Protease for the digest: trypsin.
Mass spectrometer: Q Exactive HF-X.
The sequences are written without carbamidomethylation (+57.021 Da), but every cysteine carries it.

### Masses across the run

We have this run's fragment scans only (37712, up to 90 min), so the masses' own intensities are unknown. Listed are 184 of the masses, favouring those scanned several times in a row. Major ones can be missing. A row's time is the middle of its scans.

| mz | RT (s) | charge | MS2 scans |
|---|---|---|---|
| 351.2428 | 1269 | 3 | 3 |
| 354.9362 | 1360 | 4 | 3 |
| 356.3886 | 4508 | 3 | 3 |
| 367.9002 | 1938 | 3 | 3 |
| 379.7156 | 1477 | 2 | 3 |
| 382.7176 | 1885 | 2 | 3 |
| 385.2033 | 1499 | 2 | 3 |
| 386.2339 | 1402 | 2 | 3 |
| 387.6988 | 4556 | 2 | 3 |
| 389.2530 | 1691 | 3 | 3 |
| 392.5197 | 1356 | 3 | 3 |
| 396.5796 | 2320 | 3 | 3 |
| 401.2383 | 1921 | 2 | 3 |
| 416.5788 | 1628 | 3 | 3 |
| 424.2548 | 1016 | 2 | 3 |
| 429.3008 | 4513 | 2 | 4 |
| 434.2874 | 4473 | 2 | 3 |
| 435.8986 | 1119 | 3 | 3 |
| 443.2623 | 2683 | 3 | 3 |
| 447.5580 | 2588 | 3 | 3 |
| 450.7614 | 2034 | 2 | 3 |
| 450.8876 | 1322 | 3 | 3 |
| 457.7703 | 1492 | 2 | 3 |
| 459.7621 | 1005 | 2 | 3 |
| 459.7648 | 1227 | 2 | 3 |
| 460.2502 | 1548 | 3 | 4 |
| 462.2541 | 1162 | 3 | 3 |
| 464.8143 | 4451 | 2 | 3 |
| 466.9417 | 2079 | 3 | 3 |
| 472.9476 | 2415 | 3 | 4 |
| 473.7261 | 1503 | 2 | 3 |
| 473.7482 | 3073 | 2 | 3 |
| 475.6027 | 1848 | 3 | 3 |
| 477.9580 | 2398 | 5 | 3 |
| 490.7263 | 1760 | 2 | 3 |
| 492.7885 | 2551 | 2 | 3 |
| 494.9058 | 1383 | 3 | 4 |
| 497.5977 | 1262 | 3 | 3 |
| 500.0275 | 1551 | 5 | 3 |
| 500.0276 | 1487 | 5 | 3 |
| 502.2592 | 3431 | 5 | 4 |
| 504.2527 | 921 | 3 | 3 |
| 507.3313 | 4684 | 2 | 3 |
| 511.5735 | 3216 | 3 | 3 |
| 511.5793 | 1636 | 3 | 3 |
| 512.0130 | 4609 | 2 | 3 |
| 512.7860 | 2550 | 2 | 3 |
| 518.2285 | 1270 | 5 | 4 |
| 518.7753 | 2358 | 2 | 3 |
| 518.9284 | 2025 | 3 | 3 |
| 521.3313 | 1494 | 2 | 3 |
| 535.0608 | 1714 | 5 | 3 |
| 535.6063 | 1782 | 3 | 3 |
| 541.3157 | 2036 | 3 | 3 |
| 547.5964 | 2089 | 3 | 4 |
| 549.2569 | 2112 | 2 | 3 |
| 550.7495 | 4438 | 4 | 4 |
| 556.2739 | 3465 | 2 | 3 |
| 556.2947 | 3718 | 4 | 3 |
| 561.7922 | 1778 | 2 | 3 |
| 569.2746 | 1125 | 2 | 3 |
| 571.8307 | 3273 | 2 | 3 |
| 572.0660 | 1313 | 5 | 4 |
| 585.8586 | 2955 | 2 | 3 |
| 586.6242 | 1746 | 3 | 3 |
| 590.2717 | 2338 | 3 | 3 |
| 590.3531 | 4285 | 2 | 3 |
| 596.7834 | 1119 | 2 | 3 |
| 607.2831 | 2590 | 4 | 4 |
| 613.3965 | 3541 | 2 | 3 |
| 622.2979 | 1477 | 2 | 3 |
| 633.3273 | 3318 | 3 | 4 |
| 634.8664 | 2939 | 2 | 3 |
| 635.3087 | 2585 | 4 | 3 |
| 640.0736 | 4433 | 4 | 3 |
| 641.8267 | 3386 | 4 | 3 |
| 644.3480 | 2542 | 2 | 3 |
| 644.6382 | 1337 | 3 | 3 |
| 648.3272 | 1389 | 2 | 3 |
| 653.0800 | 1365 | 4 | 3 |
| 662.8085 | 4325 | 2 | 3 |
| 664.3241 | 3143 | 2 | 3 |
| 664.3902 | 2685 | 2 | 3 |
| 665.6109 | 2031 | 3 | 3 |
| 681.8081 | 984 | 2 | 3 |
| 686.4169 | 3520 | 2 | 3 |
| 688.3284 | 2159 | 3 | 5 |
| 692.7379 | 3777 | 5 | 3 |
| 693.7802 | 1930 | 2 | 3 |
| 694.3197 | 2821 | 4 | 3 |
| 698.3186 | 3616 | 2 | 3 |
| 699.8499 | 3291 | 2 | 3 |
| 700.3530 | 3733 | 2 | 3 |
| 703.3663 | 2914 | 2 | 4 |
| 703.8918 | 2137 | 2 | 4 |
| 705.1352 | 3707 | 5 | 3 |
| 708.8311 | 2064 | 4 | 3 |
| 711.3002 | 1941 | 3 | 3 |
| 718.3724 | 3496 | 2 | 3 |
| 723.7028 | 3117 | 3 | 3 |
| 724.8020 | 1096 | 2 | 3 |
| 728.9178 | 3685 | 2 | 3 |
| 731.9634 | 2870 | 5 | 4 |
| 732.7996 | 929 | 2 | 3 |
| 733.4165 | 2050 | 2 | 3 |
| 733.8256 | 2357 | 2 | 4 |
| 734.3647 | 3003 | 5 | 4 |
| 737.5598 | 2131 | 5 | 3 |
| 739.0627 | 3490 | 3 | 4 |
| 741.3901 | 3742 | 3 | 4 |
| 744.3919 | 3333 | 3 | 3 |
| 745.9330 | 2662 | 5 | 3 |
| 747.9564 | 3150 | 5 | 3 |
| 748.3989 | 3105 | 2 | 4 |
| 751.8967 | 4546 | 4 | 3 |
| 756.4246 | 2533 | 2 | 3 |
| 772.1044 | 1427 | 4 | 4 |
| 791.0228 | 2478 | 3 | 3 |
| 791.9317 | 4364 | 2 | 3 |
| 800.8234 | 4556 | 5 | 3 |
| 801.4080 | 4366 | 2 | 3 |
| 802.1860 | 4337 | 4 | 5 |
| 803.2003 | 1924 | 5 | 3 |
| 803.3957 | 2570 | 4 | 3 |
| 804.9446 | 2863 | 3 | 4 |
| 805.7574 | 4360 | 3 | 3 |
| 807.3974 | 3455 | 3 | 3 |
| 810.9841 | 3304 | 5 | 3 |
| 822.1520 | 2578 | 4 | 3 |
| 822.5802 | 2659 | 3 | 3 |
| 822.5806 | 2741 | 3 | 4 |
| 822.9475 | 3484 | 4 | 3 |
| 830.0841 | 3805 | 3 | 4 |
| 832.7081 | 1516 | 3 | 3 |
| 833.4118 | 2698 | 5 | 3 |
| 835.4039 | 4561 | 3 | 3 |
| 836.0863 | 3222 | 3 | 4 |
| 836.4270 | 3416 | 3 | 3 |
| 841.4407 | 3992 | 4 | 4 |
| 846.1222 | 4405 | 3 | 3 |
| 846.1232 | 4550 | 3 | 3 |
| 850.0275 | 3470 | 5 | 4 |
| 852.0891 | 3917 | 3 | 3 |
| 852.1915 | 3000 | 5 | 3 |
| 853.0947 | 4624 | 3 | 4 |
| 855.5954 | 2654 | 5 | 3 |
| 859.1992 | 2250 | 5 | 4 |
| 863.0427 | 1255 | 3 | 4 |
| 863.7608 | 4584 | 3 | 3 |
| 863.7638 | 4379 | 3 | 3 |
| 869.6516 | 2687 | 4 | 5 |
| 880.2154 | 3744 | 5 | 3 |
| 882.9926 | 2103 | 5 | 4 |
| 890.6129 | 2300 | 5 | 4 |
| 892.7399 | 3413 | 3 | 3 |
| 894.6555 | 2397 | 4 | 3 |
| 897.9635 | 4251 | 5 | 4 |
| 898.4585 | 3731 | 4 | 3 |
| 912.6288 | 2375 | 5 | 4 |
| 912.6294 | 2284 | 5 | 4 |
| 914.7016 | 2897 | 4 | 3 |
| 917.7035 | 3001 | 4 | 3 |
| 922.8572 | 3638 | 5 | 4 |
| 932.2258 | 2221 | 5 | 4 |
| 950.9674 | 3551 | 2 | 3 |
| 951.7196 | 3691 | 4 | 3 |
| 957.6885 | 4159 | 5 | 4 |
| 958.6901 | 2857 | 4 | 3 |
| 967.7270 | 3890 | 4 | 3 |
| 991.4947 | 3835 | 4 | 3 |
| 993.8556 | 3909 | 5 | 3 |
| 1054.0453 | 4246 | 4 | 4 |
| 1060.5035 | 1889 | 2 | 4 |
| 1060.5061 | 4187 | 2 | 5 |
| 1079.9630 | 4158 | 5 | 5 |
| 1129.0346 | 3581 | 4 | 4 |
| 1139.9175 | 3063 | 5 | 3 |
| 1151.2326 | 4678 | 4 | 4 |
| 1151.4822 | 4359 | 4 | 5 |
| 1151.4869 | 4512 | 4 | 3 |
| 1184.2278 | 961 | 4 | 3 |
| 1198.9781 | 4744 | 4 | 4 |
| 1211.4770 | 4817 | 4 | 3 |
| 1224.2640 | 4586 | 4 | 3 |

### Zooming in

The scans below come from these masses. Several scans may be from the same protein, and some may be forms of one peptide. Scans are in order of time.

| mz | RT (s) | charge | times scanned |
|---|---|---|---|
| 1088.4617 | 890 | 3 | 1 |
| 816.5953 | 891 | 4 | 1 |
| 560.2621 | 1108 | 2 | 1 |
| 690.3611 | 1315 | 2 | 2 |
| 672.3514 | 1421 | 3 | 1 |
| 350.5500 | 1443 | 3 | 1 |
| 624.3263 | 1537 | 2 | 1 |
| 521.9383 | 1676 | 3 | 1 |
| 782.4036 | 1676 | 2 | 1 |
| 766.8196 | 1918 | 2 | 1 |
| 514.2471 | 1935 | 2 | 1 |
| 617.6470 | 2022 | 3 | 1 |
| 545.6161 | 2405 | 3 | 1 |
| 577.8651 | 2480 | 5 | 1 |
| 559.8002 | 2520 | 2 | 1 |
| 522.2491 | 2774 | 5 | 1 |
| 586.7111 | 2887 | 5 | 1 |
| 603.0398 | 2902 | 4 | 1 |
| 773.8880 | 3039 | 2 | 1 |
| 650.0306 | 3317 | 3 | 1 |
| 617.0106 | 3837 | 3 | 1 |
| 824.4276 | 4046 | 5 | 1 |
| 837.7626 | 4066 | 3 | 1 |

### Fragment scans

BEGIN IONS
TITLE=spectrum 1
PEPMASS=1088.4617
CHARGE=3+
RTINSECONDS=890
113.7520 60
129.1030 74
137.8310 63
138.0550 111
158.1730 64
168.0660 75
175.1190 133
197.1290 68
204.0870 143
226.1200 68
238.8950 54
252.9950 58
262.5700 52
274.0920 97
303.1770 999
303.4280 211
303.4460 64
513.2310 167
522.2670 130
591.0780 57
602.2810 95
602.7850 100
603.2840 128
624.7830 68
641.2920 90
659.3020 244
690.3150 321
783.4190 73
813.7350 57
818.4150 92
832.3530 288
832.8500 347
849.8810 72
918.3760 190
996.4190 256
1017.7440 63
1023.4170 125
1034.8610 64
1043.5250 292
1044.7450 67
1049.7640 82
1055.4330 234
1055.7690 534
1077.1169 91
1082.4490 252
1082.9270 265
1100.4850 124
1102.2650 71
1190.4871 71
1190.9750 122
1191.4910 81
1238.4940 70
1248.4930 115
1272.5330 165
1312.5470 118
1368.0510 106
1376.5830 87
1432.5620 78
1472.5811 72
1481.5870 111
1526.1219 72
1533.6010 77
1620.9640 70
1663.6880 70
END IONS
Fragment matches:
| m/z | ion |
|---|---|
| 175.1190 | y1 |
| 303.1770 | y2 |
| 603.2840 | y5 |
| 690.3150 | y6 |
| 818.4150 | y7 |
| 1043.5250 | y9 |
| 522.2670 | y9(2+) |
| 602.2810 | y10(2+) |
| 659.3020 | y11(2+) |
| 1663.6880 | y14 |
| 832.3530 | y14(2+) |
| 918.3760 | y16(2+) |
| 996.4190 | y18(2+) |
| 1082.4490 | y20(2+) |
| 1190.4871 | y22(2+) |
| 1055.4330 | y29(3+) |
| 197.1290 | b2 |
| 513.2310 | b5 |
| 641.2920 | b6 |
| 1100.4850 | b10 |
| 1272.5330 | b12 |
| 1312.5470 | b13-NH3 |
| 1472.5811 | b28-NH3(2+) |
| 226.1200 | internal PQ |
| 602.7850 | y10(2+) iso1 |
| 832.8500 | y14(2+) iso1 |
| 1055.7690 | y29(3+) iso1 |
First choice: VPNSDQKDTDGDGVGDACDNCPQKSNADQR
Conf.: 0.99
Other candidates: none in contention

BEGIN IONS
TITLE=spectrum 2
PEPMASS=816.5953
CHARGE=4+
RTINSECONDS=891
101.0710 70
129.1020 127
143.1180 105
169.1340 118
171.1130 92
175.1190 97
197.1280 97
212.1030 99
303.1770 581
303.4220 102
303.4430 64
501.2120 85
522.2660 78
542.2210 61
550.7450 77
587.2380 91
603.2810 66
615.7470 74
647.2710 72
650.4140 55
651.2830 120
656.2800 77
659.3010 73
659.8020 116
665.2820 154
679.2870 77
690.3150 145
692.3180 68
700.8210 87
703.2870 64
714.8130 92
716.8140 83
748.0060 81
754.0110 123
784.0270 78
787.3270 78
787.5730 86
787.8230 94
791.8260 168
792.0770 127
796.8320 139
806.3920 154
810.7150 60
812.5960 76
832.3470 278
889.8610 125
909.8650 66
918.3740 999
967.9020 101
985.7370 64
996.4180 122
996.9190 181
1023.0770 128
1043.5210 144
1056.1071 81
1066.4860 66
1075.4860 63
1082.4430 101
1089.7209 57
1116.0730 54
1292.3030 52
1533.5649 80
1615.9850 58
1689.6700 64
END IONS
The same neutral mass as scan 1, at another charge and at about the same time. Shared peaks include scan 1's y6, y9, y9(2+), y11(2+), y14(2+), y16(2+), y18(2+) and y20(2+).
Fragment matches:
| m/z | ion |
|---|---|
| 175.1190 | y1 |
| 303.1770 | y2 |
| 603.2810 | y5 |
| 690.3150 | y6 |
| 1043.5210 | y9 |
| 522.2660 | y9(2+) |
| 659.3010 | y11(2+) |
| 716.8140 | y12(2+) |
| 796.8320 | y13(2+) |
| 832.3470 | y14(2+) |
| 889.8610 | y15(2+) |
| 918.3740 | y16(2+) |
| 967.9020 | y17(2+) |
| 996.4180 | y18(2+) |
| 1082.4430 | y20(2+) |
| 1023.0770 | y28(3+) |
| 197.1280 | b2 |
| 550.7450 | b10(2+) |
| 665.2820 | b13(2+) |
| 714.8130 | b14(2+) |
| 787.8230 | y13-H2O(2+) |
| 909.8650 | y16-NH3(2+) |
| 656.2800 | b13-H2O(2+) |
| 791.8260 | b16-H2O(2+) |
| 169.1340 | a2 |
| 212.1030 | internal PN |
| 542.2210 | internal PNSDQ |
| 101.0710 | imm(Q) |
| 659.8020 | y11(2+) iso1 |
| 996.9190 | y18(2+) iso1 |
First choice: VPNSDQKDTDGDGVGDACDNCPQKSNADQR
Conf.: 0.99
Other candidates: none in contention

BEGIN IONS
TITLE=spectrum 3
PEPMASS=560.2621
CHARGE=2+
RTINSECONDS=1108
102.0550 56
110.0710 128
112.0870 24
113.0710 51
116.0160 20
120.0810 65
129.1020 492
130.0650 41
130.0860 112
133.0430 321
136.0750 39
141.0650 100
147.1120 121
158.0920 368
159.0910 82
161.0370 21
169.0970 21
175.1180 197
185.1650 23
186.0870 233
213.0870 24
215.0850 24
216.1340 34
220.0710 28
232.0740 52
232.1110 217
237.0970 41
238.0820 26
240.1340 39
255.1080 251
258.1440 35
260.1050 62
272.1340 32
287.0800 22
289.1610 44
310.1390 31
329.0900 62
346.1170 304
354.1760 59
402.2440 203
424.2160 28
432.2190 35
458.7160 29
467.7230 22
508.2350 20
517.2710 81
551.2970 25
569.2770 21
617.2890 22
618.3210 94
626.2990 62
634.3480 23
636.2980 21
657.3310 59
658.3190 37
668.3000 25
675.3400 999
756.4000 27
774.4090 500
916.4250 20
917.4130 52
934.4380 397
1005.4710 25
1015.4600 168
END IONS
Fragment matches:
| m/z | ion |
|---|---|
| 175.1180 | y1 |
| 289.1610 | y2 |
| 402.2440 | y3 |
| 517.2710 | y4 |
| 618.3210 | y5 |
| 675.3400 | y6 |
| 774.4090 | y7 |
| 934.4380 | y8 |
| 467.7230 | y8(2+) |
| 1005.4710 | y9 |
| 186.0870 | b2 |
| 346.1170 | b3 |
| 272.1340 | y2-NH3 |
| 657.3310 | y6-H2O |
| 658.3190 | y6-NH3 |
| 756.4000 | y7-H2O |
| 916.4250 | y8-H2O |
| 917.4130 | y8-NH3 |
| 458.7160 | y8-H2O(2+) |
| 329.0900 | b3-NH3 |
| 158.0920 | a2 |
| 232.0740 | internal AC |
| 232.1110 | internal CV-CO |
| 240.1340 | internal VGT-H2O |
| 258.1440 | internal VGT |
| 260.1050 | internal CV |
| 112.0870 | imm(R-NH3) |
| 133.0430 | imm(C(cam)) |
First choice: NACVGTDLNR
Conf.: 0.99
Other candidates: none in contention

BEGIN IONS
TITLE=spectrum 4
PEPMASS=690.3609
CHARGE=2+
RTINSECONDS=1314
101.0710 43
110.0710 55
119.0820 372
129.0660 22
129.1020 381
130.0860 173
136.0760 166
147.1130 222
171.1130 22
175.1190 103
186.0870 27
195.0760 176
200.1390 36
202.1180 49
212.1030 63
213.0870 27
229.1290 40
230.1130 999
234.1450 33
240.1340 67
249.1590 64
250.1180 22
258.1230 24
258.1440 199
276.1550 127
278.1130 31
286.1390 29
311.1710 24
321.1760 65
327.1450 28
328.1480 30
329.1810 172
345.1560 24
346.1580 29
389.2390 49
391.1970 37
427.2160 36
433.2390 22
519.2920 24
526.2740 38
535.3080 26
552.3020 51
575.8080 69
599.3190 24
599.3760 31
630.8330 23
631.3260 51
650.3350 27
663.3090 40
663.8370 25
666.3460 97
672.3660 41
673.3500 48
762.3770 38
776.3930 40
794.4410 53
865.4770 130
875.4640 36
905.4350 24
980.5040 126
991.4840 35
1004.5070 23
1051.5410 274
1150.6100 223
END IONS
Fragment matches:
| m/z | ion |
|---|---|
| 147.1130 | y1 |
| 276.1550 | y2 |
| 389.2390 | y3 |
| 552.3020 | y4 |
| 666.3460 | y5 |
| 794.4410 | y6 |
| 865.4770 | y7 |
| 433.2390 | y7(2+) |
| 980.5040 | y8 |
| 1051.5410 | y9 |
| 526.2740 | y9(2+) |
| 1150.6100 | y10 |
| 575.8080 | y10(2+) |
| 230.1130 | b2 |
| 329.1810 | b3 |
| 991.4840 | b9 |
| 129.1020 | y1-H2O |
| 130.0860 | y1-NH3 |
| 258.1440 | y2-H2O |
| 630.8330 | y11-H2O(2+) |
| 631.3260 | y11-NH3(2+) |
| 212.1030 | b2-H2O |
| 213.0870 | b2-NH3 |
| 311.1710 | b3-H2O |
| 202.1180 | a2 |
| 171.1130 | internal VA |
| 200.1390 | internal AK |
| 250.1180 | internal NY-CO |
| 278.1130 | internal NY |
| 286.1390 | internal VAD |
| 391.1970 | internal NYI |
| 519.2920 | internal KNYI |
| 101.0710 | imm(Q) |
| 136.0760 | imm(Y) |
First choice: TQVADAKNYIEK
Conf.: 0.99
Other candidates: none in contention

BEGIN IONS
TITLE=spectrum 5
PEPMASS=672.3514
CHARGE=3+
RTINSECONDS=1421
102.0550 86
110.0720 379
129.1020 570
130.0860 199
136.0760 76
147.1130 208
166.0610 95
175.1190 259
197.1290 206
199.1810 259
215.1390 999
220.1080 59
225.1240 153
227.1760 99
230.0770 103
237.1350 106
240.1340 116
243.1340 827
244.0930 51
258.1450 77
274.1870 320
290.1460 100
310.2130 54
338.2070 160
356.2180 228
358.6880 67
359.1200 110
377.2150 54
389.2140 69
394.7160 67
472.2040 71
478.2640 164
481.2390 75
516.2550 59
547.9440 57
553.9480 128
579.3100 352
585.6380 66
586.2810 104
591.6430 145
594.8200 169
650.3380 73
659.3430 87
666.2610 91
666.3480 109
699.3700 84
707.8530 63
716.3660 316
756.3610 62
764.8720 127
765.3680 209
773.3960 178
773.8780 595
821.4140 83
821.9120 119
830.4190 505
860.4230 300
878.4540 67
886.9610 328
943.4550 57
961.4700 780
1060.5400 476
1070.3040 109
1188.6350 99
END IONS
Fragment matches:
| m/z | ion |
|---|---|
| 175.1190 | y1 |
| 377.2150 | y3 |
| 478.2640 | y4 |
| 579.3100 | y5 |
| 716.3660 | y6 |
| 358.6880 | y6(2+) |
| 773.3960 | y7 |
| 860.4230 | y8 |
| 961.4700 | y9 |
| 481.2390 | y9(2+) |
| 1060.5400 | y10 |
| 1188.6350 | y11 |
| 594.8200 | y11(2+) |
| 659.3430 | y12(2+) |
| 773.8780 | y14(2+) |
| 830.4190 | y15(2+) |
| 553.9480 | y15(3+) |
| 886.9610 | y16(2+) |
| 591.6430 | y16(3+) |
| 243.1340 | b2 |
| 356.2180 | b3 |
| 650.3380 | b12(2+) |
| 756.3610 | y7-NH3 |
| 943.4550 | y9-H2O |
| 707.8530 | y13-NH3(2+) |
| 764.8720 | y14-H2O(2+) |
| 765.3680 | y14-NH3(2+) |
| 821.4140 | y15-H2O(2+) |
| 821.9120 | y15-NH3(2+) |
| 878.4540 | y16-NH3(2+) |
| 225.1240 | b2-H2O |
| 338.2070 | b3-H2O |
| 102.0550 | a1 |
| 215.1390 | a2 |
| 666.3480 | p-H2O(3+) |
| 199.1810 | internal LL-CO |
| 227.1760 | internal LL |
| 230.0770 | internal DN |
| 240.1340 | internal EK-H2O |
| 244.0930 | internal NE |
| 258.1450 | internal EK |
| 359.1200 | internal DNE |
| 472.2040 | internal IDNE |
| 110.0720 | imm(H) |
First choice: ELLIDNEKVTSGHTTTTR
Conf.: 0.99
Other candidates: none in contention

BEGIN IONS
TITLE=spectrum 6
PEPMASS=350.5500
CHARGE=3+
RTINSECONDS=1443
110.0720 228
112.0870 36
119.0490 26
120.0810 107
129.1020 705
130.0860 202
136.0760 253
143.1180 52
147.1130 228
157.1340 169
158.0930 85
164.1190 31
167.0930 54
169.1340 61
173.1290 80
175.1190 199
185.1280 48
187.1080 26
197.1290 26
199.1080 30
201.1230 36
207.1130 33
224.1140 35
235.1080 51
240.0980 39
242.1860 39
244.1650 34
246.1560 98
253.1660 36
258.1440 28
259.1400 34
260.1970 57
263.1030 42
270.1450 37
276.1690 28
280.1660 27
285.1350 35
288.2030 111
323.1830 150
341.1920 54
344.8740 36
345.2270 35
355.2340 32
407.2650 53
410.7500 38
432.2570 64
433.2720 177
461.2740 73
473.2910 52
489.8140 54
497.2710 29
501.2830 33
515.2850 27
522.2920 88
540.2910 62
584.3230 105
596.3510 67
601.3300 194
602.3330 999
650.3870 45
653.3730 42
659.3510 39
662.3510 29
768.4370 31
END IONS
Fragment matches:
| m/z | ion |
|---|---|
| 147.1130 | y1 |
| 260.1970 | y2 |
| 407.2650 | y3 |
| 522.2920 | y4 |
| 650.3870 | y5 |
| 410.7500 | y7(2+) |
| 461.2740 | y8(2+) |
| 129.1020 | y1-H2O |
| 130.0860 | y1-NH3 |
| 242.1860 | y2-H2O |
| 270.1450 | b3-NH3 |
| 344.8740 | p-NH3(3+) |
| 120.0810 | imm(F) |
First choice: KTGLKDFLK
Conf.: 0.99
Other candidates: none in contention

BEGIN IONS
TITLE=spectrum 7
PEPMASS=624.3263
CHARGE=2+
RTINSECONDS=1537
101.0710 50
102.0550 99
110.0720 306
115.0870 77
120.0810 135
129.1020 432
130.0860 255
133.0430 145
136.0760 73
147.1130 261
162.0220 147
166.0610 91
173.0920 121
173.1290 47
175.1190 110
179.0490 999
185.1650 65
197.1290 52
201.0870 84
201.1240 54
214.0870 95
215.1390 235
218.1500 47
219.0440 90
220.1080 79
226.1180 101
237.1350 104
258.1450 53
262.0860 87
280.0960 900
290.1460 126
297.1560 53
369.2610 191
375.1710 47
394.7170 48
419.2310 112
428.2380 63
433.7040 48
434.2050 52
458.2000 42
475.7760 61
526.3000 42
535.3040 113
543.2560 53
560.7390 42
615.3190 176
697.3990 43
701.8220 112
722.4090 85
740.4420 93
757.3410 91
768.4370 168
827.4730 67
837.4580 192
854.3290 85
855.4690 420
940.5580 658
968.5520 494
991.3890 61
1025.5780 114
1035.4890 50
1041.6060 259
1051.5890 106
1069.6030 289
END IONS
Fragment matches:
| m/z | ion |
|---|---|
| 179.0490 | y1 |
| 280.0960 | y2 |
| 1035.4890 | y10 |
| 369.2610 | b3 |
| 697.3990 | b7 |
| 768.4370 | b8 |
| 855.4690 | b9 |
| 428.2380 | b9(2+) |
| 968.5520 | b10 |
| 1069.6030 | b11 |
| 535.3040 | b11(2+) |
| 262.0860 | y2-H2O |
| 375.1710 | y3-H2O |
| 837.4580 | b9-H2O |
| 419.2310 | b9-H2O(2+) |
| 475.7760 | b10-H2O(2+) |
| 1051.5890 | b11-H2O |
| 526.3000 | b11-H2O(2+) |
| 185.1650 | a2 |
| 740.4420 | a8 |
| 827.4730 | a9 |
| 940.5580 | a10 |
| 1041.6060 | a11 |
| 615.3190 | p-H2O(2+) |
| 173.1290 | internal SL-CO |
| 197.1290 | internal LT-H2O |
| 201.1240 | internal SL |
| 215.1390 | internal LT |
| 133.0430 | imm(C(cam)) |
First choice: VLRPGSSASLTC
Conf.: 0.99
Other candidates: none in contention

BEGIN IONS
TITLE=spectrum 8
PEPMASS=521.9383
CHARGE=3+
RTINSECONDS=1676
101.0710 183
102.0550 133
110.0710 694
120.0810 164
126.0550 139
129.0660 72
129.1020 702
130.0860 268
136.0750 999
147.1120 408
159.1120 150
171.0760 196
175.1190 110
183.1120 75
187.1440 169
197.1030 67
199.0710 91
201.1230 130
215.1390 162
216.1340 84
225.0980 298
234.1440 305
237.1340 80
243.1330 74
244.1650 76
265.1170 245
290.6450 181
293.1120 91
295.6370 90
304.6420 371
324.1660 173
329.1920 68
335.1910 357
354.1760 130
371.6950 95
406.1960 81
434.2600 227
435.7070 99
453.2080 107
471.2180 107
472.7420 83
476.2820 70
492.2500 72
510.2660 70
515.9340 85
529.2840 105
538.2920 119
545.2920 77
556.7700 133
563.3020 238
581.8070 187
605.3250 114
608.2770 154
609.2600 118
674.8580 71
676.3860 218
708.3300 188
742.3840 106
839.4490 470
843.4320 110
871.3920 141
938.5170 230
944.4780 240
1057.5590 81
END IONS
Fragment matches:
| m/z | ion |
|---|---|
| 147.1120 | y1 |
| 234.1440 | y2 |
| 335.1910 | y3 |
| 434.2600 | y4 |
| 563.3020 | y5 |
| 676.3860 | y6 |
| 839.4490 | y7 |
| 938.5170 | y8 |
| 538.2920 | y9(2+) |
| 581.8070 | y10(2+) |
| 674.8580 | y12(2+) |
| 129.1020 | y1-H2O |
| 130.0860 | y1-NH3 |
| 216.1340 | y2-H2O |
| 545.2920 | y5-H2O |
| 1057.5590 | y9-H2O |
| 529.2840 | y9-H2O(2+) |
| 199.0710 | b2-NH3 |
| 471.2180 | b5-H2O |
| 608.2770 | b6-H2O |
| 609.2600 | b6-NH3 |
| 304.6420 | b6-H2O(2+) |
| 708.3300 | b7-NH3 |
| 354.1760 | b7-H2O(2+) |
| 871.3920 | b8-NH3 |
| 435.7070 | b8-H2O(2+) |
| 492.2500 | b9-H2O(2+) |
| 556.7700 | b10-H2O(2+) |
| 101.0710 | a1 |
| 515.9340 | p-H2O(3+) |
| 183.1120 | internal VT-H2O |
| 197.1030 | internal SH-CO |
| 201.1230 | internal VT |
| 215.1390 | internal LE-CO |
| 225.0980 | internal SH |
| 237.1340 | internal HV |
| 243.1330 | internal LE |
| 324.1660 | internal VSH |
| 406.1960 | internal YLE |
| 102.0550 | imm(E) |
| 110.0710 | imm(H) |
| 136.0750 | imm(Y) |
First choice: QSSVSHVYLEVTSK
Conf.: 0.99
Other candidates: none in contention

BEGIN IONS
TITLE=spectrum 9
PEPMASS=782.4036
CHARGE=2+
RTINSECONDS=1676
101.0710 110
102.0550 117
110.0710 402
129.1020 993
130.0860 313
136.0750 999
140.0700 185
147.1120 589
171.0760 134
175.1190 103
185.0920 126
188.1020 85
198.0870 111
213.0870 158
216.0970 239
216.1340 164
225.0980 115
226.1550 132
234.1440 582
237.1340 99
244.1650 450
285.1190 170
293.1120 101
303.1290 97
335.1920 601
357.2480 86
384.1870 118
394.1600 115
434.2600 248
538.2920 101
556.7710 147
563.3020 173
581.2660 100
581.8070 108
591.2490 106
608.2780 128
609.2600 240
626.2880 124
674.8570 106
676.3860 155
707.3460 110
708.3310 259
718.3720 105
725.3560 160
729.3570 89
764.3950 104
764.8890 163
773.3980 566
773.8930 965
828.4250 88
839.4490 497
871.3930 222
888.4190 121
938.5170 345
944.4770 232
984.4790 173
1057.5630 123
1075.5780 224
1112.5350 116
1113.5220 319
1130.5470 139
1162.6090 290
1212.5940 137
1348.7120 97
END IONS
The same neutral mass as scan 8, at another charge and at about the same time. Shared peaks include scan 8's y4, y5, y6, y7, y8, y9(2+), y10(2+) and y12(2+).
Fragment matches:
| m/z | ion |
|---|---|
| 147.1120 | y1 |
| 234.1440 | y2 |
| 335.1920 | y3 |
| 434.2600 | y4 |
| 563.3020 | y5 |
| 676.3860 | y6 |
| 839.4490 | y7 |
| 938.5170 | y8 |
| 1075.5780 | y9 |
| 538.2920 | y9(2+) |
| 1162.6090 | y10 |
| 581.8070 | y10(2+) |
| 1348.7120 | y12 |
| 674.8570 | y12(2+) |
| 718.3720 | y13(2+) |
| 216.0970 | b2 |
| 303.1290 | b3 |
| 626.2880 | b6 |
| 725.3560 | b7 |
| 888.4190 | b8 |
| 1130.5470 | b10 |
| 129.1020 | y1-H2O |
| 130.0860 | y1-NH3 |
| 216.1340 | y2-H2O |
| 1057.5630 | y9-H2O |
| 198.0870 | b2-H2O |
| 285.1190 | b3-H2O |
| 384.1870 | b4-H2O |
| 608.2780 | b6-H2O |
| 609.2600 | b6-NH3 |
| 707.3460 | b7-H2O |
| 708.3310 | b7-NH3 |
| 871.3930 | b8-NH3 |
| 984.4790 | b9-NH3 |
| 1112.5350 | b10-H2O |
| 1113.5220 | b10-NH3 |
| 556.7710 | b10-H2O(2+) |
| 1212.5940 | b11-NH3 |
| 101.0710 | a1 |
| 188.1020 | a2 |
| 773.3980 | p-H2O(2+) |
| 773.8930 | p-NH3(2+) |
| 225.0980 | internal SH |
| 237.1340 | internal HV |
| 102.0550 | imm(E) |
| 110.0710 | imm(H) |
| 136.0750 | imm(Y) |
First choice: QSSVSHVYLEVTSK
Conf.: 0.99
Other candidates: none in contention

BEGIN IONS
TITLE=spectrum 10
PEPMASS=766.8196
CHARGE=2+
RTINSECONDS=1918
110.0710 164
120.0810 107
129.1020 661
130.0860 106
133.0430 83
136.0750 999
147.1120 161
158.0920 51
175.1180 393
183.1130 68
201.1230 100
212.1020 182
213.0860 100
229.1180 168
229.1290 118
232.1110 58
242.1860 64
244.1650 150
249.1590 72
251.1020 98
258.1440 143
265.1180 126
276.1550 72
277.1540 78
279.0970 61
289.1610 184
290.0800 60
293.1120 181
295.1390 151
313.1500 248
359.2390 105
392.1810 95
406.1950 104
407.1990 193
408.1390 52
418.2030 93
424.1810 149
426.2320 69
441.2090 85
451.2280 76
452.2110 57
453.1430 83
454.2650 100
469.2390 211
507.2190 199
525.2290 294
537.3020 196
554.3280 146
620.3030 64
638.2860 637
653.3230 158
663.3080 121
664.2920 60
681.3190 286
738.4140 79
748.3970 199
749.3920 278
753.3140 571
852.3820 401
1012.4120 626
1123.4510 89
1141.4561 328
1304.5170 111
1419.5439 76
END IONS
Fragment matches:
| m/z | ion |
|---|---|
| 175.1180 | y1 |
| 289.1610 | y2 |
| 418.2030 | y3 |
| 638.2860 | y5 |
| 753.3140 | y6 |
| 852.3820 | y7 |
| 1012.4120 | y8 |
| 1141.4561 | y9 |
| 1304.5170 | y10 |
| 1419.5439 | y11 |
| 229.1180 | b2 |
| 392.1810 | b3 |
| 158.0920 | y1-NH3 |
| 1123.4510 | y9-H2O |
| 201.1230 | a2 |
| 251.1020 | internal DY-CO |
| 265.1180 | internal YE-CO |
| 279.0970 | internal DY |
| 290.0800 | internal EC |
| 293.1120 | internal YE |
| 408.1390 | internal DYE |
| 453.1430 | internal YEC |
| 133.0430 | imm(C(cam)) |
| 136.0750 | imm(Y) |
First choice: LDYECVDGYENR
Conf.: 0.99
Other candidates: none in contention

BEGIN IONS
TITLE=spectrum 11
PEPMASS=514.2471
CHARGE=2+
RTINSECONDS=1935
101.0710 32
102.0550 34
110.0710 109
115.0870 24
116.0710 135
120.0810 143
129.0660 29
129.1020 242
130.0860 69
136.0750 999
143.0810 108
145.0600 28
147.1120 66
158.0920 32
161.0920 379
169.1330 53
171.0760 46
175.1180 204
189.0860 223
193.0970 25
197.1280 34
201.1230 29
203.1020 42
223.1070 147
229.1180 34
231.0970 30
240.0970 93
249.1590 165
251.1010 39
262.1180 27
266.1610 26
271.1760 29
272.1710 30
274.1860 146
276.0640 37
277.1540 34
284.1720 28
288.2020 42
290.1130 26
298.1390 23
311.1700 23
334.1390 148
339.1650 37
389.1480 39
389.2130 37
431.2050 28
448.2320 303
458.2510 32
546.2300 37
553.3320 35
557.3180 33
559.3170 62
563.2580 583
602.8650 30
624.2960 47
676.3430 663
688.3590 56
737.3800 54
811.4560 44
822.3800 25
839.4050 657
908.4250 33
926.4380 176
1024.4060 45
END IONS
Fragment matches:
| m/z | ion |
|---|---|
| 175.1180 | y1 |
| 288.2020 | y2 |
| 448.2320 | y3 |
| 563.2580 | y4 |
| 676.3430 | y5 |
| 839.4050 | y6 |
| 926.4380 | y7 |
| 189.0860 | b2 |
| 158.0920 | y1-NH3 |
| 271.1760 | y2-NH3 |
| 431.2050 | y3-NH3 |
| 546.2300 | y4-NH3 |
| 822.3800 | y6-NH3 |
| 908.4250 | y7-H2O |
| 171.0760 | b2-H2O |
| 334.1390 | b3-H2O |
| 161.0920 | a2 |
| 201.1230 | internal LD-CO |
| 223.1070 | internal SY-CO |
| 229.1180 | internal LD |
| 249.1590 | internal YL-CO |
| 251.1010 | internal SY |
| 276.0640 | internal DC |
| 277.1540 | internal YL |
| 389.1480 | internal LDC |
| 136.0750 | imm(Y) |
First choice: TSYLDCIR
Conf.: 0.99
Other candidates: none in contention

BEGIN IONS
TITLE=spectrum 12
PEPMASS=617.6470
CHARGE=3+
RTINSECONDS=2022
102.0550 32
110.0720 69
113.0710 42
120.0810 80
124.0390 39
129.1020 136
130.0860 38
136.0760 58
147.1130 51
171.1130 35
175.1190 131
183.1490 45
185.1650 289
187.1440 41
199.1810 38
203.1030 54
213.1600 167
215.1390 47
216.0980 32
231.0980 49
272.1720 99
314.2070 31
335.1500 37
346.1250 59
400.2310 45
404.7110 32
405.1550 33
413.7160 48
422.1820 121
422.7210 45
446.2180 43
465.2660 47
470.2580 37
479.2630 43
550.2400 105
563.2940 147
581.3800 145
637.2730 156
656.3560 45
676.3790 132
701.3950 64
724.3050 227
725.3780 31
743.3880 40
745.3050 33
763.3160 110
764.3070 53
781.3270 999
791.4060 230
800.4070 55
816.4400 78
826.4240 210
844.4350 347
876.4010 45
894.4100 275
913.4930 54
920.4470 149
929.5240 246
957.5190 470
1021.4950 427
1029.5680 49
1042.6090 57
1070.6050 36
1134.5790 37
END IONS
Fragment matches:
| m/z | ion |
|---|---|
| 175.1190 | y1 |
| 335.1500 | y2 |
| 422.1820 | y3 |
| 550.2400 | y4 |
| 637.2730 | y5 |
| 724.3050 | y6 |
| 781.3270 | y7 |
| 894.4100 | y8 |
| 446.2180 | b4 |
| 656.3560 | b6 |
| 743.3880 | b7 |
| 844.4350 | b8 |
| 422.7210 | b8(2+) |
| 957.5190 | b9 |
| 479.2630 | b9(2+) |
| 1070.6050 | b10 |
| 405.1550 | y3-NH3 |
| 763.3160 | y7-H2O |
| 764.3070 | y7-NH3 |
| 876.4010 | y8-H2O |
| 725.3780 | b7-H2O |
| 826.4240 | b8-H2O |
| 413.7160 | b8-H2O(2+) |
| 470.2580 | b9-H2O(2+) |
| 816.4400 | a8 |
| 929.5240 | a9 |
| 1042.6090 | a10 |
| 171.1130 | internal IG |
| 187.1440 | internal TL-CO |
| 215.1390 | internal TL |
| 216.0980 | internal SQ |
First choice: GMTRPLSTLIGSSQSCR
Conf.: 0.99
Other candidates: none in contention
Likely co-fragmented peptide: VLTEDIYQPR, 2+, precursor 617.33. Ions: b2 213.1600, y2 272.1720, b3 314.2070, y3 400.2310, y4 563.2940, y5 676.3790, y6 791.4060, y7 920.4470, y8 1021.4950, y9 1134.5790

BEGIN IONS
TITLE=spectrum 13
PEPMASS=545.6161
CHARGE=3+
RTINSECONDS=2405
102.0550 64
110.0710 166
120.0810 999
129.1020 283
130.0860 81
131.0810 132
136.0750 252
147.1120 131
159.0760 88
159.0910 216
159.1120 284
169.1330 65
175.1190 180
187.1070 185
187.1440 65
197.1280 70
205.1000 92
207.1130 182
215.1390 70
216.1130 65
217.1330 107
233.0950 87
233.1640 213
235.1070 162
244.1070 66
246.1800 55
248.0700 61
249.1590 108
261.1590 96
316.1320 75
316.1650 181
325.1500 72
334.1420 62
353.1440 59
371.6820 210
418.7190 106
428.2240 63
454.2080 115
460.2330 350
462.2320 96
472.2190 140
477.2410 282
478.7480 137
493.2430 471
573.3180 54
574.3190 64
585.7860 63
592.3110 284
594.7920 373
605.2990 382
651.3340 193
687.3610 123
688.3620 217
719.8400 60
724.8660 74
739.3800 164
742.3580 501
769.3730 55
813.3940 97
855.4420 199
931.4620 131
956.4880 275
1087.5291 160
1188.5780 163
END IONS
Fragment matches:
| m/z | ion |
|---|---|
| 175.1190 | y1 |
| 477.2410 | y5 |
| 605.2990 | y6 |
| 742.3580 | y7 |
| 371.6820 | y7(2+) |
| 855.4420 | y8 |
| 428.2240 | y8(2+) |
| 956.4880 | y9 |
| 478.7480 | y9(2+) |
| 1087.5291 | y10 |
| 1188.5780 | y11 |
| 594.7920 | y11(2+) |
| 651.3340 | y12(2+) |
| 724.8660 | y13(2+) |
| 187.1070 | b2 |
| 585.7860 | y11-H2O(2+) |
| 316.1650 | b3-H2O |
| 159.1120 | a2 |
| 187.1440 | internal LT-CO |
| 197.1280 | internal LT-H2O |
| 205.1000 | internal TM-CO |
| 207.1130 | internal SF-CO |
| 215.1390 | internal LT |
| 233.0950 | internal TM |
| 233.1640 | internal FL-CO |
| 235.1070 | internal SF |
| 261.1590 | internal FL |
| 316.1320 | internal TMT-H2O |
| 334.1420 | internal TMT |
| 110.0710 | imm(H) |
| 120.0810 | imm(F) |
First choice: VSFLTMTLHQGGSTR
Conf.: 0.99
Other candidates: none in contention

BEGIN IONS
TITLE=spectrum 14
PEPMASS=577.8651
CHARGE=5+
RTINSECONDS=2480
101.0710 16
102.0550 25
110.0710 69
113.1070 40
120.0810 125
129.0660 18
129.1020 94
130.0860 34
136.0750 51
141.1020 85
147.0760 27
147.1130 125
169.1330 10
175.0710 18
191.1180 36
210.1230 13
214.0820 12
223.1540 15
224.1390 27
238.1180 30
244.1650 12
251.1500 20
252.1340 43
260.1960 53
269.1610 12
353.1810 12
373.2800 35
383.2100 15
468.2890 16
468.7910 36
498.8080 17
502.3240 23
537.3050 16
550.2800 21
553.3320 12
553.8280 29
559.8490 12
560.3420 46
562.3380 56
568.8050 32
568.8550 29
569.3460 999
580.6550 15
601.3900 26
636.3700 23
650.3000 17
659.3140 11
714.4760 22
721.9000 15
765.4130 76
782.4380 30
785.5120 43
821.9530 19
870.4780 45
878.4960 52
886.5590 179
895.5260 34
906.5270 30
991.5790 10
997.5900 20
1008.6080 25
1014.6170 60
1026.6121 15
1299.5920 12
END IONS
Fragment matches:
| m/z | ion |
|---|---|
| 659.3140 | y5 |
| 1299.5920 | y10 |
| 650.3000 | y10(2+) |
| 191.1180 | a2 |
| 101.0710 | imm(Q) |
| 110.0710 | imm(H) |
| 120.0810 | imm(F) |
| 136.0750 | imm(Y) |
First choice: AFSGFSLQHCQHSVPVFCHSSFYR
Conf.: 0.60
Other candidates: none in contention

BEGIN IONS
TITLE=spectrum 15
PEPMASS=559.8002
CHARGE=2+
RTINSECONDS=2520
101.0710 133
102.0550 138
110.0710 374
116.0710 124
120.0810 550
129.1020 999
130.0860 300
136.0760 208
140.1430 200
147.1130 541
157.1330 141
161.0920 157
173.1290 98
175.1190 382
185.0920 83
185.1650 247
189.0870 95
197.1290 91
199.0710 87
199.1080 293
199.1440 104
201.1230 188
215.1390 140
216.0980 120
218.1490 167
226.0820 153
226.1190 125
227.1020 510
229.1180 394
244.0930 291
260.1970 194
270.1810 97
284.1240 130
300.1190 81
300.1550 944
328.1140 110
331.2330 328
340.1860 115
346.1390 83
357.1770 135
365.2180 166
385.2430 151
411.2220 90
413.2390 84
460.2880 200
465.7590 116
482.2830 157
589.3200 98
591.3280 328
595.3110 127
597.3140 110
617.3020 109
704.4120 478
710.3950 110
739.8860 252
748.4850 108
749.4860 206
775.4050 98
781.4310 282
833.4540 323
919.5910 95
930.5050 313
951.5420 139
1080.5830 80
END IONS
Fragment matches:
| m/z | ion |
|---|---|
| 175.1190 | y1 |
| 460.2880 | y4 |
| 591.3280 | y5 |
| 704.4120 | y6 |
| 833.4540 | y7 |
| 930.5050 | y8 |
| 465.7590 | y8(2+) |
| 189.0870 | b2 |
| 161.0920 | a2 |
| 102.0550 | imm(E) |
First choice: TSPELMALTR
Conf.: 0.99
Other candidates: none in contention

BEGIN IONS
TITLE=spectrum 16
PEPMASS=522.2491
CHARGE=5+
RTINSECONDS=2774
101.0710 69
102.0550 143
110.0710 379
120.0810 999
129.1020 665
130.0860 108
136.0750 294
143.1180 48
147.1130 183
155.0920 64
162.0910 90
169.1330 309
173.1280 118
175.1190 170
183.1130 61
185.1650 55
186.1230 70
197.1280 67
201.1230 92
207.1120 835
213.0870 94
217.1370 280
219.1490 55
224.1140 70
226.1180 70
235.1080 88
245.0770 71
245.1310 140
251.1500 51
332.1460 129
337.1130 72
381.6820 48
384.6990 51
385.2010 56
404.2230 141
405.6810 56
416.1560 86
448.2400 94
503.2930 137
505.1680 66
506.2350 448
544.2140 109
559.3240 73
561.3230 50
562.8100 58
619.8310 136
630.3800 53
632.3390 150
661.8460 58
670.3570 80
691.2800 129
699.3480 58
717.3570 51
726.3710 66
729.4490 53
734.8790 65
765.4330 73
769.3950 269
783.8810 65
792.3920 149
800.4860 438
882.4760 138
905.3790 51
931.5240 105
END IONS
Fragment matches:
| m/z | ion |
|---|---|
| 175.1190 | y1 |
| 404.2230 | y3 |
| 503.2930 | y4 |
| 632.3390 | y5 |
| 769.3950 | y6 |
| 385.2010 | y6(2+) |
| 882.4760 | y7 |
| 562.8100 | y9(2+) |
| 619.8310 | y10(2+) |
| 670.3570 | y11(2+) |
| 734.8790 | y12(2+) |
| 792.3920 | y13(2+) |
| 235.1080 | b2 |
| 661.8460 | y11-NH3(2+) |
| 726.3710 | y12-NH3(2+) |
| 783.8810 | y13-NH3(2+) |
| 207.1120 | a2 |
| 173.1280 | internal VT-CO |
| 183.1130 | internal VT-H2O |
| 201.1230 | internal VT |
| 245.0770 | internal DE |
| 251.1500 | internal IH |
| 416.1560 | internal DYH |
| 544.2140 | internal DYHQ |
| 101.0710 | imm(Q) |
| 102.0550 | imm(E) |
| 110.0710 | imm(H) |
| 120.0810 | imm(F) |
| 136.0750 | imm(Y) |
First choice: SFDYHQFVDETNNKIHEVTQR
Conf.: 0.99
Other candidates: none in contention

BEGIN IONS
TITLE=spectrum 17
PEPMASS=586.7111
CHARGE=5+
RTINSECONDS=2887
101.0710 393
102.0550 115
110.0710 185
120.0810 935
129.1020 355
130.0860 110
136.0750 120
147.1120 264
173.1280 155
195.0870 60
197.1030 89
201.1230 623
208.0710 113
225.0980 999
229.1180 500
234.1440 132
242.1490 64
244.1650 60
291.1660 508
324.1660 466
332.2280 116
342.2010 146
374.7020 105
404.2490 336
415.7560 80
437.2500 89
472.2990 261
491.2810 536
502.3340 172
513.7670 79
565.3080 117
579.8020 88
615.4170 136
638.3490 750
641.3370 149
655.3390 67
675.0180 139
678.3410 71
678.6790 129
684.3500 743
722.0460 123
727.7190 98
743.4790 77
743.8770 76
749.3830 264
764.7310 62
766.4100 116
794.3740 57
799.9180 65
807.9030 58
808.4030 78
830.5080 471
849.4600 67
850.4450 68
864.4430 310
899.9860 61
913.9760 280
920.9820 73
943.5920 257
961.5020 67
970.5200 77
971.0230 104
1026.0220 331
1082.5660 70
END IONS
Fragment matches:
| m/z | ion |
|---|---|
| 147.1120 | y1 |
| 234.1440 | y2 |
| 291.1660 | y3 |
| 404.2490 | y4 |
| 491.2810 | y5 |
| 638.3490 | y6 |
| 766.4100 | y7 |
| 225.0980 | b2 |
| 324.1660 | b3 |
| 437.2500 | b4 |
| 565.3080 | b5 |
| 579.8020 | b10(2+) |
| 961.5020 | b16(2+) |
| 641.3370 | b16(3+) |
| 1026.0220 | b17(2+) |
| 684.3500 | b17(3+) |
| 1082.5660 | b18(2+) |
| 722.0460 | b18(3+) |
| 764.7310 | b19(3+) |
| 129.1020 | y1-H2O |
| 130.0860 | y1-NH3 |
| 749.3830 | y7-NH3 |
| 374.7020 | y7-H2O(2+) |
| 197.1030 | a2 |
| 173.1280 | internal SL-CO |
| 201.1230 | internal SL |
| 242.1490 | internal LQ |
| 101.0710 | imm(Q) |
| 102.0550 | imm(E) |
| 110.0710 | imm(H) |
| 120.0810 | imm(F) |
First choice: SHVLQLTNHQVHRLEEELQFSLGSK
Conf.: 0.99
Other candidates: none in contention

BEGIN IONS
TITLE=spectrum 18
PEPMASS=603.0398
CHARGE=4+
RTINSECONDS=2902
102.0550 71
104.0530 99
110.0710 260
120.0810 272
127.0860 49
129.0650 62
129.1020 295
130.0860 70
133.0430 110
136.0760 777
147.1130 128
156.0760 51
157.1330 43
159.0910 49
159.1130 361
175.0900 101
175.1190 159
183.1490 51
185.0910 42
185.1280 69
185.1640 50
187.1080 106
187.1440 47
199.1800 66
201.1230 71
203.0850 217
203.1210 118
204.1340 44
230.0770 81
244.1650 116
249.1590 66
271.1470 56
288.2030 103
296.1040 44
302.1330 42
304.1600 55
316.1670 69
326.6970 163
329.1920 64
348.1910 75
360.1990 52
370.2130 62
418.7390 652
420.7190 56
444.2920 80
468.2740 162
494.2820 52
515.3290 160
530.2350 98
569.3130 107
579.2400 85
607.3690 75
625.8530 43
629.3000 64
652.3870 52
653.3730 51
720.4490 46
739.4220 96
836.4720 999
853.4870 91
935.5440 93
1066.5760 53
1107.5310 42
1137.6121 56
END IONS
Fragment matches:
| m/z | ion |
|---|---|
| 175.1190 | y1 |
| 444.2920 | y4 |
| 515.3290 | y5 |
| 652.3870 | y6 |
| 326.6970 | y6(2+) |
| 739.4220 | y7 |
| 370.2130 | y7(2+) |
| 836.4720 | y8 |
| 418.7390 | y8(2+) |
| 935.5440 | y9 |
| 468.2740 | y9(2+) |
| 1066.5760 | y10 |
| 1137.6121 | y11 |
| 569.3130 | y11(2+) |
| 625.8530 | y12(2+) |
| 187.1080 | b2 |
| 302.1330 | b3 |
| 579.2400 | b5 |
| 159.1130 | a2 |
| 157.1330 | internal LA-CO |
| 175.0900 | internal AM-CO |
| 185.0910 | internal PS |
| 185.1280 | internal LA |
| 203.0850 | internal AM |
| 230.0770 | internal DN |
| 316.1670 | internal LAM |
| 348.1910 | internal YLA |
| 102.0550 | imm(E) |
| 104.0530 | imm(M) |
| 110.0710 | imm(H) |
| 133.0430 | imm(C(cam)) |
| 136.0760 | imm(Y) |
First choice: SVDNYQECYLAMVPSHAVVAR
Conf.: 0.99
Other candidates: none in contention
Likely co-fragmented peptide: TRHVIIIMTDGLHNMGGDPVTVIHDIR, 5+, precursor 602.92. Ions: y2 288.2030, b4 494.2820, b5 607.3690, y5 653.3730, b6 720.4490, y7 853.4870

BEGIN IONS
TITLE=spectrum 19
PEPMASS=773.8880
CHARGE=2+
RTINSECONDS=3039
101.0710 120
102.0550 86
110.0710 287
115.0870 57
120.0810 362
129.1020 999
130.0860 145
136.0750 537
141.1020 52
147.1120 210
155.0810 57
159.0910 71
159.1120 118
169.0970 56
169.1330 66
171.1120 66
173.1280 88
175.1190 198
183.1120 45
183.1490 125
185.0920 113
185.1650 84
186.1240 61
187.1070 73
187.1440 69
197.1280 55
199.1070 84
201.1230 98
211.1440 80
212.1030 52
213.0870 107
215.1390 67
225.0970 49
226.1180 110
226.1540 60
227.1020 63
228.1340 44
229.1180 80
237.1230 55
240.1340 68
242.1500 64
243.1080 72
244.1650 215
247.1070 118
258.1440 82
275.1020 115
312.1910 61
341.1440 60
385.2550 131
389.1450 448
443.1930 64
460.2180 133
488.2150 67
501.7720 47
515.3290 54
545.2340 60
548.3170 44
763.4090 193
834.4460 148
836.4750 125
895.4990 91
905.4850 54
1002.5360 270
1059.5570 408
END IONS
Fragment matches:
| m/z | ion |
|---|---|
| 175.1190 | y1 |
| 385.2550 | y3 |
| 548.3170 | y4 |
| 763.4090 | y6 |
| 834.4460 | y7 |
| 905.4850 | y8 |
| 1002.5360 | y9 |
| 501.7720 | y9(2+) |
| 1059.5570 | y10 |
| 275.1020 | b2 |
| 389.1450 | b3 |
| 488.2150 | b4 |
| 545.2340 | b5 |
| 247.1070 | a2 |
| 460.2180 | a4 |
| 226.1180 | internal GPA |
| 240.1340 | internal PAA |
| 101.0710 | imm(Q) |
| 136.0750 | imm(Y) |
First choice: [-17.0265]-QYNVGPAASQYPLR
Conf.: 0.99
Other candidates: none in contention

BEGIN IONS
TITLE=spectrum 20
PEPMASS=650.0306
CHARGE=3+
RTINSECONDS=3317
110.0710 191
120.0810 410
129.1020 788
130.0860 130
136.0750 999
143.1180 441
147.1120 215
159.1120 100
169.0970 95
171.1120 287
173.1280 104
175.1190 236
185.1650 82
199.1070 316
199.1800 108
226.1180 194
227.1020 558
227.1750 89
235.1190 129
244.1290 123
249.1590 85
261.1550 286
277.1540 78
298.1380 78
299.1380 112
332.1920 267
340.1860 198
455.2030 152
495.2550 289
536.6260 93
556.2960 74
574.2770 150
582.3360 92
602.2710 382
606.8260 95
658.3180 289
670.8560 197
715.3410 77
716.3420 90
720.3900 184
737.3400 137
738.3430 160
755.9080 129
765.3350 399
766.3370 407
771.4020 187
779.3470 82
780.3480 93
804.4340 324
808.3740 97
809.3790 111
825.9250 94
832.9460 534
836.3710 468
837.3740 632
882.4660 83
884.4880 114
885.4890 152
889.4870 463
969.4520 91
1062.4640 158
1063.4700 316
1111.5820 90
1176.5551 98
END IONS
Fragment matches:
| m/z | ion |
|---|---|
| 175.1190 | y1 |
| 606.8260 | y9(2+) |
| 670.8560 | y10(2+) |
| 720.3900 | y11(2+) |
| 755.9080 | y12(2+) |
| 804.4340 | y13(2+) |
| 832.9460 | y14(2+) |
| 889.4870 | y15(2+) |
| 171.1120 | b2 |
| 969.4520 | y7-NH3 |
| 143.1180 | a2 |
| 226.1180 | internal GPA |
First choice: AVLGPAVQLLPWQREDR
Conf.: 0.99
Other candidates: none in contention

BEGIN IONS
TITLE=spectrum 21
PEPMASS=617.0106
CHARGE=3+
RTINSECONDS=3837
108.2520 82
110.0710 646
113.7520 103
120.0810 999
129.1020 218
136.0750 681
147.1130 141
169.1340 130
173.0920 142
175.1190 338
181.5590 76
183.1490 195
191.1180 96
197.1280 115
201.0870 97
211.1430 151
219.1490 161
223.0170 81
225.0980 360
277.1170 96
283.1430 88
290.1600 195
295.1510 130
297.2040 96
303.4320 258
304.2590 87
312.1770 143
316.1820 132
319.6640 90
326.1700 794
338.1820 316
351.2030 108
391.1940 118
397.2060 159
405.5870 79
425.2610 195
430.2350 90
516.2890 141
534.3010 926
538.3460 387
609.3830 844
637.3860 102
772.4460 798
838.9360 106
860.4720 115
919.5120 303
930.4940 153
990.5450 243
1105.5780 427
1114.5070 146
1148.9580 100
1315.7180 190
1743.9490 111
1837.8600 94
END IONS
Fragment matches:
| m/z | ion |
|---|---|
| 175.1190 | y1 |
| 312.1770 | y2 |
| 425.2610 | y3 |
| 538.3460 | y4 |
| 609.3830 | y5 |
| 772.4460 | y6 |
| 919.5120 | y7 |
| 990.5450 | y8 |
| 1105.5780 | y9 |
| 1315.7180 | y11 |
| 225.0980 | b2 |
| 338.1820 | b3 |
| 534.3010 | b5 |
| 316.1820 | b6(2+) |
| 430.2350 | b8(2+) |
| 930.4940 | b9 |
| 295.1510 | y2-NH3 |
| 516.2890 | b5-H2O |
| 169.1340 | internal PV-CO |
| 183.1490 | internal IP-CO |
| 197.1280 | internal PV |
| 211.1430 | internal IP |
| 326.1700 | internal PLD |
| 397.2060 | internal PLDA |
| 110.0710 | imm(H) |
| 120.0810 | imm(F) |
| 136.0750 | imm(Y) |
First choice: HSIPVPLDAFYALIHR
Conf.: 0.99
Other candidates: none in contention

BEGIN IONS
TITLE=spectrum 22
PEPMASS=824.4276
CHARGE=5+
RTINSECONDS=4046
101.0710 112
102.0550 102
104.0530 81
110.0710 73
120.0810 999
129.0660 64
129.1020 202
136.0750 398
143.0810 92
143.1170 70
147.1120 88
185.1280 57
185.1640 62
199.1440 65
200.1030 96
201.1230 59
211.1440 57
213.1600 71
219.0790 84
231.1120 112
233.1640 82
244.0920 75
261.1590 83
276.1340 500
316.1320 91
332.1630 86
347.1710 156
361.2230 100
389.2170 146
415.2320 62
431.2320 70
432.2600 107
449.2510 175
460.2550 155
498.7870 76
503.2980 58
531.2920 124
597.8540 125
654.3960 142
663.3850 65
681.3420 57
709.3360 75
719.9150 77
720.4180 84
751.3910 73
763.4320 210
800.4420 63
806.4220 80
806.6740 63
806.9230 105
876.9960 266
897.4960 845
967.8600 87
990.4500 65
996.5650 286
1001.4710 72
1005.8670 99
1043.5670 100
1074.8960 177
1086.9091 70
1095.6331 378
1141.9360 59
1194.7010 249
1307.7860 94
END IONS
Fragment matches:
| m/z | ion |
|---|---|
| 147.1120 | y1 |
| 663.3850 | y6 |
| 800.4420 | y7 |
| 897.4960 | y8 |
| 449.2510 | y8(2+) |
| 996.5650 | y9 |
| 498.7870 | y9(2+) |
| 1095.6331 | y10 |
| 1194.7010 | y11 |
| 597.8540 | y11(2+) |
| 1307.7860 | y12 |
| 654.3960 | y12(2+) |
| 719.9150 | y13(2+) |
| 763.4320 | y14(2+) |
| 876.9960 | y17(2+) |
| 1005.8670 | y27(3+) |
| 1043.5670 | y28(3+) |
| 129.0660 | b2 |
| 276.1340 | b3 |
| 389.2170 | b4 |
| 460.2550 | b5 |
| 531.2920 | b6 |
| 990.4500 | b10 |
| 129.1020 | y1-H2O |
| 101.0710 | a2 |
| 361.2230 | a4 |
| 432.2600 | a5 |
| 503.2980 | a6 |
| 143.0810 | internal AA |
| 185.1280 | internal LA |
| 185.1640 | internal VL-CO |
| 199.1440 | internal VV |
| 201.1230 | internal IS |
| 213.1600 | internal VL |
| 219.0790 | internal SM |
| 233.1640 | internal FL-CO |
| 244.0920 | internal DQ |
| 261.1590 | internal FL |
| 332.1630 | internal ISM |
| 431.2320 | internal SMLV |
| 102.0550 | imm(E) |
| 104.0530 | imm(M) |
| 110.0710 | imm(H) |
| 120.0810 | imm(F) |
| 136.0750 | imm(Y) |
| 720.4180 | y13(2+) iso1 |
First choice: GAFLAASDQELDCDVLRLEYVGGISMLVVVPHKLSGMK
Conf.: 0.90
Other candidates: none in contention

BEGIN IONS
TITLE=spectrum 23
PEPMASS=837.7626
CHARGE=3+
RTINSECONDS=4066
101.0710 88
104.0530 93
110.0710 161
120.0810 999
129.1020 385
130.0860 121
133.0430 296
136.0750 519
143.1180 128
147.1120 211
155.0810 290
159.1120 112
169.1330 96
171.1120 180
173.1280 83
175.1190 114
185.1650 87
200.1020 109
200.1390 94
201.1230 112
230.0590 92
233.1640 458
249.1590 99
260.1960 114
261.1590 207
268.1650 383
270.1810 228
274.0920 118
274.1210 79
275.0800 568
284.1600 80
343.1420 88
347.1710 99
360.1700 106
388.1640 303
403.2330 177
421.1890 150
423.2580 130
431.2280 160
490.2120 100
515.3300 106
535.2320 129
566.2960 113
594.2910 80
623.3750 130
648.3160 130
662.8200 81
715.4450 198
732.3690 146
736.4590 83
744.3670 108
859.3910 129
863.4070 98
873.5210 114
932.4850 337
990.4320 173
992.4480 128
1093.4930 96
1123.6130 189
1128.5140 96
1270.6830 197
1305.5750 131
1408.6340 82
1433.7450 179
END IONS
Fragment matches:
| m/z | ion |
|---|---|
| 147.1120 | y1 |
| 260.1960 | y2 |
| 423.2580 | y3 |
| 623.3750 | y5 |
| 736.4590 | y6 |
| 873.5210 | y7 |
| 1123.6130 | y9 |
| 1270.6830 | y10 |
| 1433.7450 | y11 |
| 932.4850 | y15(2+) |
| 261.1590 | b2 |
| 421.1890 | b3 |
| 535.2320 | b4 |
| 648.3160 | b5 |
| 129.1020 | y1-H2O |
| 130.0860 | y1-NH3 |
| 233.1640 | a2 |
| 143.1180 | internal GL-CO |
| 155.0810 | internal PG |
| 171.1120 | internal GL |
| 173.1280 | internal TV-CO |
| 201.1230 | internal TV |
| 268.1650 | internal IPG |
| 274.1210 | internal LC |
| 275.0800 | internal CN |
| 388.1640 | internal LCN |
| 431.2280 | internal PGLY |
| 594.2910 | internal PGLYY |
| 110.0710 | imm(H) |
| 120.0810 | imm(F) |
| 133.0430 | imm(C(cam)) |
| 136.0750 | imm(Y) |
First choice: FLCNIPGLYYFSYHITVYLK
Conf.: 0.99
Other candidates: none in contention

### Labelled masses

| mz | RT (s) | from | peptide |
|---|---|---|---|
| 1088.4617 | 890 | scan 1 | VPNSDQKDTDGDGVGDACDNCPQKSNADQR |
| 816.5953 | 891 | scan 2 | VPNSDQKDTDGDGVGDACDNCPQKSNADQR |
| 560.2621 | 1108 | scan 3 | NACVGTDLNR |
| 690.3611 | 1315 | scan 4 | TQVADAKNYIEK |
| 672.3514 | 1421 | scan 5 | ELLIDNEKVTSGHTTTTR |
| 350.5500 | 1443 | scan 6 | KTGLKDFLK |
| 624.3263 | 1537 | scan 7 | VLRPGSSASLTC |
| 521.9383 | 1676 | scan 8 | QSSVSHVYLEVTSK |
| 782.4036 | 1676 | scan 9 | QSSVSHVYLEVTSK |
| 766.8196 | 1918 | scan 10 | LDYECVDGYENR |
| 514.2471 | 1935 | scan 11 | TSYLDCIR |
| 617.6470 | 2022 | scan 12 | GMTRPLSTLIGSSQSCR |
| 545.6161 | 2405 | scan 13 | VSFLTMTLHQGGSTR |
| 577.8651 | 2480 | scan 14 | AFSGFSLQHCQHSVPVFCHSSFYR (uncertain) |
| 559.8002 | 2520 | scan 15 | TSPELMALTR |
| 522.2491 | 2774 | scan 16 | SFDYHQFVDETNNKIHEVTQR |
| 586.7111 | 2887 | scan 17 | SHVLQLTNHQVHRLEEELQFSLGSK |
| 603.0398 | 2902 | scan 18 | SVDNYQECYLAMVPSHAVVAR |
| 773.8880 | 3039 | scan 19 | [-17.0265]-QYNVGPAASQYPLR |
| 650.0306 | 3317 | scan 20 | AVLGPAVQLLPWQREDR |
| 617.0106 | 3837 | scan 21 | HSIPVPLDAFYALIHR |
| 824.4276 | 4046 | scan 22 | GAFLAASDQELDCDVLRLEYVGGISMLVVVPHKLSGMK |
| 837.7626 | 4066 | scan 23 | FLCNIPGLYYFSYHITVYLK |